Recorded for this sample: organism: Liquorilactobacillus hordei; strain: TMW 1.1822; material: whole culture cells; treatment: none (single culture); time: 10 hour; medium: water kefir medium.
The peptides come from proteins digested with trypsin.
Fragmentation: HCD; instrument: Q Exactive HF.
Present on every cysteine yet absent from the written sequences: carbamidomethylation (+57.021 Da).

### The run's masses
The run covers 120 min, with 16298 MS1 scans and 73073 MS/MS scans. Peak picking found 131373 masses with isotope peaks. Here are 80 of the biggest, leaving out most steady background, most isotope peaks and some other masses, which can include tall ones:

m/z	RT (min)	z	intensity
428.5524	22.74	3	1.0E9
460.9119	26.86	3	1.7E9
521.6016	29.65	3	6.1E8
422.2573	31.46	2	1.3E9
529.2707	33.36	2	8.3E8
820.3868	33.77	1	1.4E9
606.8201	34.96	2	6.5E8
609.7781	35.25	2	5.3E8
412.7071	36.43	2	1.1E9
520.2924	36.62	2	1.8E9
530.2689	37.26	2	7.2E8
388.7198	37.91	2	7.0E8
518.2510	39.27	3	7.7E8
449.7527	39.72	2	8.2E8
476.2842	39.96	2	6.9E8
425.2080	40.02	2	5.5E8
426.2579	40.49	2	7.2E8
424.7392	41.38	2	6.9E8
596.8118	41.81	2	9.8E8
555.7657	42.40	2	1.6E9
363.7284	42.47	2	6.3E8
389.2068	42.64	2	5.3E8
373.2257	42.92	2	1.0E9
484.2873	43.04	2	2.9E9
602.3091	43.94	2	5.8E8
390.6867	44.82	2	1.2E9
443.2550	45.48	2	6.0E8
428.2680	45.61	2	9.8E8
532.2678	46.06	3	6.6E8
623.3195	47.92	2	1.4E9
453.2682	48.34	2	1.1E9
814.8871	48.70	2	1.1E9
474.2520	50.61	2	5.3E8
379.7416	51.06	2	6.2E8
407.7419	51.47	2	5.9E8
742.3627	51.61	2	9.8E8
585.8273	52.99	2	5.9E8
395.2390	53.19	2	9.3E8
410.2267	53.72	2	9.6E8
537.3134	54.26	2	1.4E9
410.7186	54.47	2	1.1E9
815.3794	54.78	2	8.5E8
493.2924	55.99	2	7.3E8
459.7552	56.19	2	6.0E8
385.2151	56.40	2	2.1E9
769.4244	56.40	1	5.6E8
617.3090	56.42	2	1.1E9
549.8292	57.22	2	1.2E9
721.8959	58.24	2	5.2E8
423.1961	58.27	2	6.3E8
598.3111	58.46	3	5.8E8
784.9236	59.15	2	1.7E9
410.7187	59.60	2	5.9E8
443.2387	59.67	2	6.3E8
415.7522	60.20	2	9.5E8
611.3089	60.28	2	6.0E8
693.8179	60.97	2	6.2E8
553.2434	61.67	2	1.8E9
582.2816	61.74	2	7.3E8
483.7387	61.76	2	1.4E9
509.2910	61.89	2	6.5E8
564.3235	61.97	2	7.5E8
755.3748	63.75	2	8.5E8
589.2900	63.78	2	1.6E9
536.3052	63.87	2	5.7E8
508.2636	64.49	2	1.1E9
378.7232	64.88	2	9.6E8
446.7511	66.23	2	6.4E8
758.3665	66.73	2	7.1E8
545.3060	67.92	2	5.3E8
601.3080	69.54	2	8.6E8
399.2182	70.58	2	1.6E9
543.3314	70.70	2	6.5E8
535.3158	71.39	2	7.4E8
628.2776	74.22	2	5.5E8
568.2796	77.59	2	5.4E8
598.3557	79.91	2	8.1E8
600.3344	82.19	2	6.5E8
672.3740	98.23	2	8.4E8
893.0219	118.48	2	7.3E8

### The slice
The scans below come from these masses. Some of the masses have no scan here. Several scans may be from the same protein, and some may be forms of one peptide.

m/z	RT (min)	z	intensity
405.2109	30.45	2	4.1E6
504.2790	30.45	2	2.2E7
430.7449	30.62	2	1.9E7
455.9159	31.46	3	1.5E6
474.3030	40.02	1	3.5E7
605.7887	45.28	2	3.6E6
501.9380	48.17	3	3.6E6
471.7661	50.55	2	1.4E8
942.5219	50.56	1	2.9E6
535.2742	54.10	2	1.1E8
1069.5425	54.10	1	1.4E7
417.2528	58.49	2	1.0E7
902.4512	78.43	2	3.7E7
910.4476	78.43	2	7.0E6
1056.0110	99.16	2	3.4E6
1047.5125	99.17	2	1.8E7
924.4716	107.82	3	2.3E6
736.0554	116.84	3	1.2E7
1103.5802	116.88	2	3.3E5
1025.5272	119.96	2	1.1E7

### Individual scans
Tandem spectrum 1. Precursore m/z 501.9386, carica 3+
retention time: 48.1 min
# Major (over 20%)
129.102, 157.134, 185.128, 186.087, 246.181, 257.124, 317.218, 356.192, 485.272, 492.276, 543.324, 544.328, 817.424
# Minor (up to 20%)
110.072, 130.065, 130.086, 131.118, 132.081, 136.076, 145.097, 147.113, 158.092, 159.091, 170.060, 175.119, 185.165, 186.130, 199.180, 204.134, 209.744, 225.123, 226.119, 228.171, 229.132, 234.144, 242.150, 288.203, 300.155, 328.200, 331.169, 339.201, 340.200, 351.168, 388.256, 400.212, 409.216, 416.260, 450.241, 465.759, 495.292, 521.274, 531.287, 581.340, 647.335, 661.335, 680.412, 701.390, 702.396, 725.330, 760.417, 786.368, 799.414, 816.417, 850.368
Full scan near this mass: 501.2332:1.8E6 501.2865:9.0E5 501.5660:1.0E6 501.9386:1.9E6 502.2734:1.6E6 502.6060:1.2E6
Matched peaks: y1 at 147.113, y2 at 204.134, y3 at 351.168, y4 at 450.241, y5 at 521.274, y7 at 725.330, b6 at 581.340, b7 at 680.412, b10^2 at 492.276, y1-H2O at 129.102, y1-NH3 at 130.086, y7-CH4SO at 661.335
Ranking:
* GKPQIGVVGM(+15.99)AVM(+15.99)GK [good, 90%]
From: 6-phosphogluconate dehydrogenase, decarboxylating (BSQ49_07235, A0A3Q8CDJ1, Liquorilactobacillus hordei)

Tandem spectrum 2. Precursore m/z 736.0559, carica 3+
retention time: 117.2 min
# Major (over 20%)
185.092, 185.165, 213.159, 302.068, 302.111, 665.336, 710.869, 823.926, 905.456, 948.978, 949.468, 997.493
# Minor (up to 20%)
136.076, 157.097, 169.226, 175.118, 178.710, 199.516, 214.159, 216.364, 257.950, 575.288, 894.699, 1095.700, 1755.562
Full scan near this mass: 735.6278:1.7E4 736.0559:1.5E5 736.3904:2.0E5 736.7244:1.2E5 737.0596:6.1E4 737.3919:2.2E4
Matched peaks: y1 at 175.118, y14^2 at 823.926, y15^2 at 905.456, y16^2 at 948.978, y17^2 at 997.493, y17^3 at 665.336, b2 at 213.159, a2 at 185.165, PS-CO internal at 157.097, PS internal at 185.092, immonium Y at 136.076
Ranking:
* LVPSYNIEDFVASLETPRR [good, 90%]
From: 6-phosphogluconate dehydrogenase, decarboxylating (BSQ49_07235, A0A3Q8CDJ1, Liquorilactobacillus hordei)

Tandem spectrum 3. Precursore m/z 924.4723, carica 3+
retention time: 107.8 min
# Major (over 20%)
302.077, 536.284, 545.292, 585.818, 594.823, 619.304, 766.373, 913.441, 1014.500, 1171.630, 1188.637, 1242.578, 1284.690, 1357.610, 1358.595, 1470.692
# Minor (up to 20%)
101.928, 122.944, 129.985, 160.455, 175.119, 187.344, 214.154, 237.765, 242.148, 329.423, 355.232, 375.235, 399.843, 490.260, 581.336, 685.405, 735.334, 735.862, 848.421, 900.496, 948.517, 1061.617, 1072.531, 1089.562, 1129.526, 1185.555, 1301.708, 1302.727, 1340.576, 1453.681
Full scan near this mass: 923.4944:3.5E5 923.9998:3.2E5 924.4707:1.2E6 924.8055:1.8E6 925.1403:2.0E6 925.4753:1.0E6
Matched peaks: y1 at 175.119, y3 at 375.235, y4 at 490.260, y5 at 619.304, y6 at 766.373, y7 at 913.441, y8 at 1014.500, y10 at 1185.555, y11 at 1242.578, y12 at 1357.610, y13 at 1470.692, b2 at 242.148, b3 at 355.232, b10 at 1089.562, b10^2 at 545.292, b11 at 1188.637, b11^2 at 594.823, b12 at 1301.708, y12-NH3 at 1340.576, y13-NH3 at 1453.681, b6-NH3 at 685.405, b8-NH3 at 900.496, b10-NH3 at 1072.531, b10-H2O^2 at 536.284, b11-NH3 at 1171.630, b11-H2O^2 at 585.818, b12-NH3 at 1284.690, a2 at 214.154
Ranking:
* QLLPHLSQGDVLIDGGNTFFEDTVR [firm, 99%]
From: 6-phosphogluconate dehydrogenase, decarboxylating (BSQ49_07235, A0A3Q8CDJ1, Liquorilactobacillus hordei)

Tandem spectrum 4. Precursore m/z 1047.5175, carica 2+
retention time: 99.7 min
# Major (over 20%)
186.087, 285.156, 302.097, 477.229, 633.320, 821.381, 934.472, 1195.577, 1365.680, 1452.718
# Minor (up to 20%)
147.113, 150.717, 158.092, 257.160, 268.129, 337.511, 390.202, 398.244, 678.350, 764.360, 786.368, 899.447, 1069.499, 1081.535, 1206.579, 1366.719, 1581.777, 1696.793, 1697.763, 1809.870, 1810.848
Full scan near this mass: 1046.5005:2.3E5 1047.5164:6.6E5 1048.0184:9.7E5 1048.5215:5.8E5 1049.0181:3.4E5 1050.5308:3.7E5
Matched peaks: y1 at 147.113, y4 at 390.202, y5 at 477.229, y7 at 633.320, y8 at 764.360, y9 at 821.381, y10 at 934.472, y11 at 1081.535, y12 at 1195.577, y14 at 1365.680, y15 at 1452.718, y17 at 1696.793, y18 at 1809.870, b2 at 186.087, b3 at 285.156, b4 at 398.244, b8 at 786.368, b9 at 899.447, b3-NH3 at 268.129, a2 at 158.092, a3 at 257.160
Ranking:
* NAVLDESGINFIGMGVSGGEK [good, 90%]
From: 6-phosphogluconate dehydrogenase, decarboxylating (BSQ49_07235, A0A3Q8CDJ1, Liquorilactobacillus hordei)

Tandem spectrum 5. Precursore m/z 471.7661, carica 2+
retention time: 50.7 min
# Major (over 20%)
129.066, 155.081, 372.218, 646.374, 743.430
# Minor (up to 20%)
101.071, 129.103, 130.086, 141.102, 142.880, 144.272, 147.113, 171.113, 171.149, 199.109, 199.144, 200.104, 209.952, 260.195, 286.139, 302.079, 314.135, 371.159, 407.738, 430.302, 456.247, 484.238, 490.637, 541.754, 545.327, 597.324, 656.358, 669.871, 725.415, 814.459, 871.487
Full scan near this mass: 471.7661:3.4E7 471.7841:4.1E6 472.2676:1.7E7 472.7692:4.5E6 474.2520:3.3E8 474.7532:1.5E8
Matched peaks: y1 at 147.113, y2 at 260.195, y4 at 430.302, y5 at 545.327, y6 at 646.374, y7 at 743.430, y7^2 at 372.218, y8 at 814.459, y8^2 at 407.738, y9 at 871.487, b2 at 129.066, b3 at 200.104, y1-H2O at 129.103, y1-NH3 at 130.086, y7-H2O at 725.415, a2 at 101.071, GL internal at 171.113, PT internal at 199.109, DGL internal at 286.139, PTD internal at 314.135, PTDGL internal at 484.238, PTDGLI internal at 597.324
Ranking:
* AGAPTDGLIK [firm, 99%]
From: 6-phosphogluconate dehydrogenase, decarboxylating (BSQ49_07235, A0A3Q8CDJ1, Liquorilactobacillus hordei)

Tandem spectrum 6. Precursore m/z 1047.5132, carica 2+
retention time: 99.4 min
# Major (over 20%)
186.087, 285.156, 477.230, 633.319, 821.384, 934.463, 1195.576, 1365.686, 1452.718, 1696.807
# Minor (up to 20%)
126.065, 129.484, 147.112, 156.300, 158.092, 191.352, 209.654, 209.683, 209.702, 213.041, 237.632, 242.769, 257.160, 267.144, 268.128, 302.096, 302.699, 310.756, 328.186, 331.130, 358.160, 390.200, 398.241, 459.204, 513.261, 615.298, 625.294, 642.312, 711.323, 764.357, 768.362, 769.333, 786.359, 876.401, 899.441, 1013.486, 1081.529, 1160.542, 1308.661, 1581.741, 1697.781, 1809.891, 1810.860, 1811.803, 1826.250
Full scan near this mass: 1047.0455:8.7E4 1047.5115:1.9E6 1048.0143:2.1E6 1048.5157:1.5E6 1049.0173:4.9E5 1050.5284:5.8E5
The same precursor as scan 4 and at about the same time. Shared peaks include scan 4's y9, y10, y11, y12, y14, y15, y17 and y18.
Matched peaks: y1 at 147.112, y4 at 390.200, y5 at 477.230, y7 at 633.319, y8 at 764.357, y9 at 821.384, y10 at 934.463, y11 at 1081.529, y12 at 1195.576, y13 at 1308.661, y14 at 1365.686, y15 at 1452.718, y16 at 1581.741, y17 at 1696.807, y18 at 1809.891, b2 at 186.087, b3 at 285.156, b4 at 398.241, b5 at 513.261, b6 at 642.312, b8 at 786.359, b9 at 899.441, b10 at 1013.486, b11 at 1160.542, y7-H2O at 615.298, b3-H2O at 267.144, b3-NH3 at 268.128, b6-NH3 at 625.294, b7-H2O at 711.323, b8-H2O at 768.362, b8-NH3 at 769.333, a2 at 158.092, a3 at 257.160, VLD internal at 328.186, LDE internal at 358.160
Ranking:
* NAVLDESGINFIGMGVSGGEK [firm, 99%]
From: 6-phosphogluconate dehydrogenase, decarboxylating (BSQ49_07235, A0A3Q8CDJ1, Liquorilactobacillus hordei)

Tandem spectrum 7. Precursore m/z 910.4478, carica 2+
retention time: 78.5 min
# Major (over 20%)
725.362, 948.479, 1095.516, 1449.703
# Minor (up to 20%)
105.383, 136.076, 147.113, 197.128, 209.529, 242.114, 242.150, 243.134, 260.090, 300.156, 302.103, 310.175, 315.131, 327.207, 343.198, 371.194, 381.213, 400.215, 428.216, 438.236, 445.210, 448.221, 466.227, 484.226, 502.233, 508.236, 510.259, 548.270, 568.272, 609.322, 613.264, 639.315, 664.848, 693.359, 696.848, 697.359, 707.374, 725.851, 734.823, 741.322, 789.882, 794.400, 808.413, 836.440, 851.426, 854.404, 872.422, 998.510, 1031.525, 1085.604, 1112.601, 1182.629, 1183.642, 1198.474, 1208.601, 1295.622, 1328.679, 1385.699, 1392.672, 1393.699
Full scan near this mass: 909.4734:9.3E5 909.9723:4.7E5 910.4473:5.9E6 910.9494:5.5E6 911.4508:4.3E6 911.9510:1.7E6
Matched peaks: y1 at 147.113, y2 at 310.175, y3 at 381.213, y4 at 510.259, y5 at 609.322, y7 at 794.400, y8 at 851.426, y9 at 948.479, y10 at 1095.516, y10^2 at 548.270, y11 at 1208.601, y12 at 1295.622, y13 at 1392.672, y13^2 at 696.848, y14 at 1449.703, y14^2 at 725.362, y15^2 at 789.882, b3 at 242.150, b4 at 371.194, b5 at 428.216, b9 at 872.422, y9-NH3^2 at 466.227, y12-H2O^2 at 639.315, y13-CH4SO at 1328.679, y13-CH4SO^2 at 664.848, y14-CH4SO at 1385.699, y14-CH4SO^2 at 693.359, b8-H2O at 707.374, b9-H2O at 854.404, a4 at 343.198, GPS internal at 242.114, LE internal at 243.134, LEG internal at 300.156, PSLM(+15.99) internal at 445.210, PGGQVE internal at 568.272, immonium Y at 136.076
Ranking:
* GALEGPSLM(+15.99)PGGQVEAYK [firm, 99%]
From: 6-phosphogluconate dehydrogenase, decarboxylating (BSQ49_07235, A0A3Q8CDJ1, Liquorilactobacillus hordei)

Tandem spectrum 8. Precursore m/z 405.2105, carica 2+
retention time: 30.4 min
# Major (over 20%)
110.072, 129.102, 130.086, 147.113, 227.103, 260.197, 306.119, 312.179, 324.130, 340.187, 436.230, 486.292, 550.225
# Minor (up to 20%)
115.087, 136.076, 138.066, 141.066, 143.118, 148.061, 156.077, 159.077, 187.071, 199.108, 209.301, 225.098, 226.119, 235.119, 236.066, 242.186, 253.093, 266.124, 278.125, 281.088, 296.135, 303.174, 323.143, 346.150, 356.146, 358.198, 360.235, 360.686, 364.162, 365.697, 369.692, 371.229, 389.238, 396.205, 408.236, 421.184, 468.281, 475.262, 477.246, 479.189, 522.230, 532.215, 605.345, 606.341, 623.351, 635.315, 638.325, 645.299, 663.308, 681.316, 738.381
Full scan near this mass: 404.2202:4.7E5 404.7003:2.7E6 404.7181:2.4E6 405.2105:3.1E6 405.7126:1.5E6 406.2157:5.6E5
Matched peaks: y1 at 147.113, y2 at 260.197, y3 at 389.238, y4 at 486.292, y5 at 623.351, y5^2 at 312.179, y6 at 738.381, y6^2 at 369.692, b2 at 187.071, b3 at 324.130, b4 at 421.184, b5 at 550.225, b6 at 663.308, y1-H2O at 129.102, y1-NH3 at 130.086, y2-H2O at 242.186, y3-H2O at 371.229, y4-H2O at 468.281, y5-H2O at 605.345, y5-H2O^2 at 303.174, y6-H2O^2 at 360.686, b3-H2O at 306.119, b5-H2O at 532.215, b6-H2O at 645.299, a2 at 159.077, a3 at 296.135, a5 at 522.230, a6 at 635.315, precursor-H2O^2 at 396.205, PE-CO internal at 199.108, DH-CO internal at 225.098, PE internal at 227.103, HP internal at 235.119, DH internal at 253.093, PEL internal at 340.187, HPE-H2O internal at 346.150, HPE internal at 364.162, HPEL internal at 477.246, DHPE internal at 479.189, immonium H at 110.072
Ranking:
* ADHPELK [firm, 99%]
From: 6-phosphogluconate dehydrogenase, decarboxylating (BSQ49_07235, A0A3Q8CDJ1, Liquorilactobacillus hordei)

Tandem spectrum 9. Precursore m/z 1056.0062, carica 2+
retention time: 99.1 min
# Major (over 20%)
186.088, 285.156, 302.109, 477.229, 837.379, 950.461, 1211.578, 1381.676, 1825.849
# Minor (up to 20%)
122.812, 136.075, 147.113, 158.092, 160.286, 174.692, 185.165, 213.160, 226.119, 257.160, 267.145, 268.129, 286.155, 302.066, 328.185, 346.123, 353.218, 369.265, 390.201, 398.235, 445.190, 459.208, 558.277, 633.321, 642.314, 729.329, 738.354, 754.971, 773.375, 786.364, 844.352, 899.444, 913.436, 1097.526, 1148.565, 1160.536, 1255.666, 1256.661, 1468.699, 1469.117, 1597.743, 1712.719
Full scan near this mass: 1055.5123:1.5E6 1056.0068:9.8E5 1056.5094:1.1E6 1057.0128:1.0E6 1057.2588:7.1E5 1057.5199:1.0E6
Matched peaks: y1 at 147.113, y4 at 390.201, y5 at 477.229, y7 at 633.321, y9 at 837.379, y10 at 950.461, y11 at 1097.526, y12 at 1211.578, y14 at 1381.676, y15 at 1468.699, y16 at 1597.743, y18 at 1825.849, y18^2 at 913.436, b2 at 186.088, b3 at 285.156, b4 at 398.235, b6 at 642.314, b7 at 729.329, b8 at 786.364, b9 at 899.444, b11 at 1160.536, y6-H2O at 558.277, y9-CH4SO at 773.375, b3-H2O at 267.145, b3-NH3 at 268.129, a2 at 158.092, a3 at 257.160, VL-CO internal at 185.165, VL internal at 213.160, VLD internal at 328.185, LDES internal at 445.190
Ranking:
* NAVLDESGINFIGM(+15.99)GVSGGEK as its M+1 isotope [firm, 99%]
From: 6-phosphogluconate dehydrogenase, decarboxylating (BSQ49_07235, A0A3Q8CDJ1, Liquorilactobacillus hordei)

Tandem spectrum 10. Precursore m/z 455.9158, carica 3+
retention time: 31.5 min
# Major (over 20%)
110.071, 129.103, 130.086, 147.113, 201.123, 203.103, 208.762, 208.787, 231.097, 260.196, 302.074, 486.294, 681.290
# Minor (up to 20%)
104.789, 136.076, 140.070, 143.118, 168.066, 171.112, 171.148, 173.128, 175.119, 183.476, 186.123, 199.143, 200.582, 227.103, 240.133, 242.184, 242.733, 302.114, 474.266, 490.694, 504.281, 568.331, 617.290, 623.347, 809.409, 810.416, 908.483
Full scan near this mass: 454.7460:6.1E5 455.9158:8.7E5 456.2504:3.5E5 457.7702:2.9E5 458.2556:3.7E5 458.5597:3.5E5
Relative to scan 8, the neutral mass is about 556.32 Da heavier. Recurring here: that scan's y1, y2, y4 and y5.
Matched peaks: y1 at 147.113, y2 at 260.196, y4 at 486.294, y5 at 623.347, y7 at 809.409, y8 at 908.483, y9^2 at 504.281, y10^2 at 568.331, b2 at 231.097, y1-H2O at 129.103, y1-NH3 at 130.086, y2-H2O at 242.184, a2 at 203.103, immonium H at 110.071
Ranking:
* TEKVVADHPELK [firm, 99%]
From: 6-phosphogluconate dehydrogenase, decarboxylating (BSQ49_07235, A0A3Q8CDJ1, Liquorilactobacillus hordei)

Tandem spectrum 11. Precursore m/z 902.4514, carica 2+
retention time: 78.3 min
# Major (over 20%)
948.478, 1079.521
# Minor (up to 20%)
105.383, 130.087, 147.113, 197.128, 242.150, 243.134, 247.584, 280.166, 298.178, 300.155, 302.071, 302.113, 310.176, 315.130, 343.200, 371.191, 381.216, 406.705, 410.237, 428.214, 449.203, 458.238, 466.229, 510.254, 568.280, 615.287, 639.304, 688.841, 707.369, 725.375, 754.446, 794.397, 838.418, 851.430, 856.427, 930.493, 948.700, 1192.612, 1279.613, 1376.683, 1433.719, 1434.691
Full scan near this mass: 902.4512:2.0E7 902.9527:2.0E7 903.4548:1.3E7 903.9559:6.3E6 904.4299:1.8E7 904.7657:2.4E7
Relative to scan 7, this peptide measures about 15.99 Da lighter. Recurring here: that scan's b5, y1, y2, y3, y4, y7, y8 and y9. Moved by the same mass: that scan's b9 to 856.427, y10 to 1079.521, y11 to 1192.612, y12 to 1279.613, y13 to 1376.683.
Matched peaks: y1 at 147.113, y2 at 310.176, y3 at 381.216, y4 at 510.254, y7 at 794.397, y8 at 851.430, y9 at 948.478, y10 at 1079.521, y11 at 1192.612, y12 at 1279.613, y13 at 1376.683, y13^2 at 688.841, y14 at 1433.719, y16^2 at 838.418, b3 at 242.150, b4 at 371.191, b5 at 428.214, b8 at 725.375, b9 at 856.427, y1-NH3 at 130.087, y9-NH3^2 at 466.229, b8-H2O at 707.369, a4 at 343.200, LE internal at 243.134, PSL-H2O internal at 280.166, PSL internal at 298.178, LEG internal at 300.155
Ranking:
* GALEGPSLMPGGQVEAYK [firm, 99%]
From: 6-phosphogluconate dehydrogenase, decarboxylating (BSQ49_07235, A0A3Q8CDJ1, Liquorilactobacillus hordei)

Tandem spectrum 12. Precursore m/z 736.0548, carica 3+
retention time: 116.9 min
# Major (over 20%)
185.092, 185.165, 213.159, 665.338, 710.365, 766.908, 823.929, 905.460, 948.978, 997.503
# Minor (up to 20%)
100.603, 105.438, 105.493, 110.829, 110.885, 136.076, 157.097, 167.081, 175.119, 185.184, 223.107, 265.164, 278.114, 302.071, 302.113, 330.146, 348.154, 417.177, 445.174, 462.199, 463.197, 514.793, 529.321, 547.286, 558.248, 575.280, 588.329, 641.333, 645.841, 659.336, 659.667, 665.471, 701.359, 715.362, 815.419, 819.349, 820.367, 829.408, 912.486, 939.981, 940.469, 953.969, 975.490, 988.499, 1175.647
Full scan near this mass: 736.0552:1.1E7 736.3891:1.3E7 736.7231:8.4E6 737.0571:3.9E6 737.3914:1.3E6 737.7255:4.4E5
The same precursor as scan 2 and at about the same time. The peaks in common include that scan's b2, y1, y14^2, y15^2, y16^2, y17^2 and y17^3.
Matched peaks: y1 at 175.119, y4 at 529.321, y4^2 at 265.164, y9^2 at 514.793, y10 at 1175.647, y10^2 at 588.329, y11^2 at 645.841, y12^2 at 710.365, y13^2 at 766.908, y14^2 at 823.929, y15^2 at 905.460, y16^2 at 948.978, y17^2 at 997.503, y17^3 at 665.338, b2 at 213.159, y5-NH3 at 641.333, y8-NH3 at 912.486, y12-H2O^2 at 701.359, y14-NH3^2 at 815.419, y16-NH3^2 at 940.469, y17-H2O^2 at 988.499, a2 at 185.165, PS-CO internal at 157.097, PS-H2O internal at 167.081, PS internal at 185.092, YN internal at 278.114, PSY-H2O internal at 330.146, PSY internal at 348.154, PSYN internal at 462.199, PSYNI internal at 575.280, immonium Y at 136.076
Ranking:
* LVPSYNIEDFVASLETPRR [firm, 99%]
From: 6-phosphogluconate dehydrogenase, decarboxylating (BSQ49_07235, A0A3Q8CDJ1, Liquorilactobacillus hordei)

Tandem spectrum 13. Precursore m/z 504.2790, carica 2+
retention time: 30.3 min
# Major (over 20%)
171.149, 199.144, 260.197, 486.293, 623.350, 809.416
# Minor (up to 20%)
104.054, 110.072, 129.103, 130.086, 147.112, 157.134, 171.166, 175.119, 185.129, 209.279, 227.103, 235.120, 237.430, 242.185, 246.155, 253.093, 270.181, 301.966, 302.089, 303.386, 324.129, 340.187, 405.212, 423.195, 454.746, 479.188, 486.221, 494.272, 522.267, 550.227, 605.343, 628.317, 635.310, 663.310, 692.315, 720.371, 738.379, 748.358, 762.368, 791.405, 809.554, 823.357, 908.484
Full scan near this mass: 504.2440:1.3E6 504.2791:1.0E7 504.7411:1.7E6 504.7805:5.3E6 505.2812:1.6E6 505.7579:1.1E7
Compared with scan 8, the neutral mass is about 198.14 Da heavier. The two peak together, so the shorter may have broken off the longer in the ion source. Recurring here: scan 8's y1, y2, y4, y5 and y6. Moved by the same mass: scan 8's b3 to 522.267 (b5 here), b5 to 748.358 (b7 here).
Matched peaks: y1 at 147.112, y2 at 260.197, y4 at 486.293, y5 at 623.350, y6 at 738.379, y7 at 809.416, y7^2 at 405.212, y8 at 908.484, y8^2 at 454.746, b2 at 199.144, b3 at 270.181, b5 at 522.267, b7 at 748.358, y1-H2O at 129.103, y1-NH3 at 130.086, y5-H2O at 605.343, y6-H2O at 720.371, y7-H2O at 791.405, a2 at 171.149, a3 at 242.185, a5 at 494.272, PE internal at 227.103, HP internal at 235.120, DH internal at 253.093, ADH internal at 324.129, PEL internal at 340.187, DHPE internal at 479.188, immonium H at 110.072
Ranking:
* VVADHPELK [firm, 99%]
From: 6-phosphogluconate dehydrogenase, decarboxylating (BSQ49_07235, A0A3Q8CDJ1, Liquorilactobacillus hordei)

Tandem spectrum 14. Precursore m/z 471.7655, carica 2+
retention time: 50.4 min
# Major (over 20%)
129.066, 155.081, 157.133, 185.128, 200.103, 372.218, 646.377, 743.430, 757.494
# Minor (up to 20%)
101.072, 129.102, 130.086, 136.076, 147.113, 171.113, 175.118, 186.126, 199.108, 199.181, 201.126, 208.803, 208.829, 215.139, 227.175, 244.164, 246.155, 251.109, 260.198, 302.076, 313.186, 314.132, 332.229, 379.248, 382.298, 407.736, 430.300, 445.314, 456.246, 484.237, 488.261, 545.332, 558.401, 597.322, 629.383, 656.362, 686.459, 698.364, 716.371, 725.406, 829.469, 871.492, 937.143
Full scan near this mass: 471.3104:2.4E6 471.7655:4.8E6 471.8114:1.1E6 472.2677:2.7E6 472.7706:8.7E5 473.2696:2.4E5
Same precursor as scan 5 and at about the same time. The peaks in common include scan 5's y2, y4, y5, y6, y7, y7^2, y8^2 and y9.
Matched peaks: y1 at 147.113, y2 at 260.198, y4 at 430.300, y5 at 545.332, y6 at 646.377, y7 at 743.430, y7^2 at 372.218, y8^2 at 407.736, y9 at 871.492, b2 at 129.066, b3 at 200.103, y1-H2O at 129.102, y1-NH3 at 130.086, a2 at 101.072, GL internal at 171.113, PT internal at 199.108, LI-CO internal at 199.181, LI internal at 227.175, PTD internal at 314.132, PTDGL internal at 484.237, PTDGLI internal at 597.322
Ranking:
* AGAPTDGLIK [firm, 99%]
From: 6-phosphogluconate dehydrogenase, decarboxylating (BSQ49_07235, A0A3Q8CDJ1, Liquorilactobacillus hordei)
Probable second peptide in the scan: AIAQLLGKK [z=2] - b2 at 185.128, y3 at 332.229, y4 at 445.314, y5 at 558.401, y6 at 686.459, y7 at 757.494

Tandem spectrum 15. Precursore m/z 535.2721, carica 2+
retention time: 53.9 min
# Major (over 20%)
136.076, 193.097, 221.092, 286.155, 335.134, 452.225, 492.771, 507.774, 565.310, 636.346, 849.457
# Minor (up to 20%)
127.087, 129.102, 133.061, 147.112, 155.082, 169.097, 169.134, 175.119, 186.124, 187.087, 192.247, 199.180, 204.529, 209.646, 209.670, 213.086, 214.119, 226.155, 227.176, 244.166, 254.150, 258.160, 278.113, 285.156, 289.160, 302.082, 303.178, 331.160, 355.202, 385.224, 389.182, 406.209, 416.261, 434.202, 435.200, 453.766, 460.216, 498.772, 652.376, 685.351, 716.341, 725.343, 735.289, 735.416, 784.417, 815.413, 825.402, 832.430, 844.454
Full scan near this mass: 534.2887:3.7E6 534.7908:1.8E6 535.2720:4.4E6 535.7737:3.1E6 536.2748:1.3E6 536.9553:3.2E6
Matched peaks: y1 at 175.119, y2 at 289.160, y3 at 452.225, y4 at 565.310, y5 at 636.346, y6 at 735.416, y7 at 849.457, b2 at 221.092, b3 at 335.134, b4 at 434.202, y3-NH3 at 435.200, y7-NH3 at 832.430, a2 at 193.097, a4 at 406.209, NV-CO internal at 186.124, NV internal at 214.119, YN internal at 278.113, NVA internal at 285.156, immonium Y at 136.076
Ranking:
* GYNVAIYNR [firm, 99%]
From: 6-phosphogluconate dehydrogenase, decarboxylating (BSQ49_07235, A0A3Q8CDJ1, Liquorilactobacillus hordei)

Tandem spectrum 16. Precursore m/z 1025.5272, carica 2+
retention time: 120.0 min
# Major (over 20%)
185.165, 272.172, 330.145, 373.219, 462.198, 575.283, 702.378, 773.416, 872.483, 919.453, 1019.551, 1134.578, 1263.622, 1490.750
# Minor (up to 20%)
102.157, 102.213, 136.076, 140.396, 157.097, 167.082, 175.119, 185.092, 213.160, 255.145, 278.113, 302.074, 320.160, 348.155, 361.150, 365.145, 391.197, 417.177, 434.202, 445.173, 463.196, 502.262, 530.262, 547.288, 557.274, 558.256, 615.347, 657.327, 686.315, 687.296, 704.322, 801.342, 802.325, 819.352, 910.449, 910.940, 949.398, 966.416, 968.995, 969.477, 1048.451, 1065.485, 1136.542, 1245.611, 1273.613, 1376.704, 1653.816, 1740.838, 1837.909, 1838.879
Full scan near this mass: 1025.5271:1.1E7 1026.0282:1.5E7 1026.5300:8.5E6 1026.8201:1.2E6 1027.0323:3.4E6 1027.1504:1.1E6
Compared with scan 12, this peptide measures about 156.10 Da lighter. Shared peaks include that scan's b2 and y1. Moved by the same mass, divided by the ion's charge: scan 12's y4 to 373.219 (y3 here), y10 to 1019.551 (y9 here), y17^2 to 919.453 (y16^2 here).
Matched peaks: y1 at 175.119, y2 at 272.172, y3 at 373.219, y4 at 502.262, y5 at 615.347, y6 at 702.378, y7 at 773.416, y8 at 872.483, y9 at 1019.551, y10 at 1134.578, y11 at 1263.622, y12 at 1376.704, y13 at 1490.750, y14 at 1653.816, y15 at 1740.838, y16 at 1837.909, y16^2 at 919.453, y17^2 at 968.995, b2 at 213.160, y2-NH3 at 255.145, y11-H2O at 1245.611, y16-H2O^2 at 910.449, y16-NH3^2 at 910.940, b6-NH3 at 657.327, a2 at 185.165, PS-CO internal at 157.097, PS-H2O internal at 167.082, PS internal at 185.092, YN internal at 278.113, PSY-H2O internal at 330.145, PSY internal at 348.155, SYN internal at 365.145, YNI internal at 391.197, PSYN internal at 462.198, PSYNI internal at 575.283, PSYNIE internal at 704.322, immonium Y at 136.076
Ranking:
* LVPSYNIEDFVASLETPR [firm, 99%]
From: 6-phosphogluconate dehydrogenase, decarboxylating (BSQ49_07235, A0A3Q8CDJ1, Liquorilactobacillus hordei)

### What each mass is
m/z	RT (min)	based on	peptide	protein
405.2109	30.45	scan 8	ADHPELK	6-phosphogluconate dehydrogenase, decarboxylating (A0A3Q8CDJ1)
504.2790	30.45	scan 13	VVADHPELK	6-phosphogluconate dehydrogenase, decarboxylating (A0A3Q8CDJ1)
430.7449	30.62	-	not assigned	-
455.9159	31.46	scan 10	TEKVVADHPELK	6-phosphogluconate dehydrogenase, decarboxylating (A0A3Q8CDJ1)
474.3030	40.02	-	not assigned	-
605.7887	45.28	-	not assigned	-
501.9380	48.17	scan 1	GKPQIGVVGM(+15.99)AVM(+15.99)GK	6-phosphogluconate dehydrogenase, decarboxylating (A0A3Q8CDJ1)
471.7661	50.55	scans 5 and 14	AGAPTDGLIK	6-phosphogluconate dehydrogenase, decarboxylating (A0A3Q8CDJ1)
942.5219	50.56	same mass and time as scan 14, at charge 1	AGAPTDGLIK	6-phosphogluconate dehydrogenase, decarboxylating (A0A3Q8CDJ1)
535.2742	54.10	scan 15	GYNVAIYNR	6-phosphogluconate dehydrogenase, decarboxylating (A0A3Q8CDJ1)
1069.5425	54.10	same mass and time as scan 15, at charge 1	GYNVAIYNR	6-phosphogluconate dehydrogenase, decarboxylating (A0A3Q8CDJ1)
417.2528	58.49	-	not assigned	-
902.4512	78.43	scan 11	GALEGPSLMPGGQVEAYK	6-phosphogluconate dehydrogenase, decarboxylating (A0A3Q8CDJ1)
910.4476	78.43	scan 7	GALEGPSLM(+15.99)PGGQVEAYK	6-phosphogluconate dehydrogenase, decarboxylating (A0A3Q8CDJ1)
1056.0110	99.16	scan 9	NAVLDESGINFIGM(+15.99)GVSGGEK as its M+1 isotope	6-phosphogluconate dehydrogenase, decarboxylating (A0A3Q8CDJ1)
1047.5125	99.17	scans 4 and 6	NAVLDESGINFIGMGVSGGEK	6-phosphogluconate dehydrogenase, decarboxylating (A0A3Q8CDJ1)
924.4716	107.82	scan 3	QLLPHLSQGDVLIDGGNTFFEDTVR	6-phosphogluconate dehydrogenase, decarboxylating (A0A3Q8CDJ1)
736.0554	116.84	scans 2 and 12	LVPSYNIEDFVASLETPRR	6-phosphogluconate dehydrogenase, decarboxylating (A0A3Q8CDJ1)
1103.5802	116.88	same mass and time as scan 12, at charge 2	LVPSYNIEDFVASLETPRR	6-phosphogluconate dehydrogenase, decarboxylating (A0A3Q8CDJ1)
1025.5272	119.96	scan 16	LVPSYNIEDFVASLETPR	6-phosphogluconate dehydrogenase, decarboxylating (A0A3Q8CDJ1)

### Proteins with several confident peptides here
- Scans 1, 2, 3, 4, 5, 6, 7, 8, 9, 10, 11, 12, 13, 14, 15 and 16: 11 peptides of 6-phosphogluconate dehydrogenase, decarboxylating (BSQ49_07235, A0A3Q8CDJ1, Liquorilactobacillus hordei). These scans cover residues 2-16, 26-34, 39-69, 76-110 and 112-150 of its 473 residues.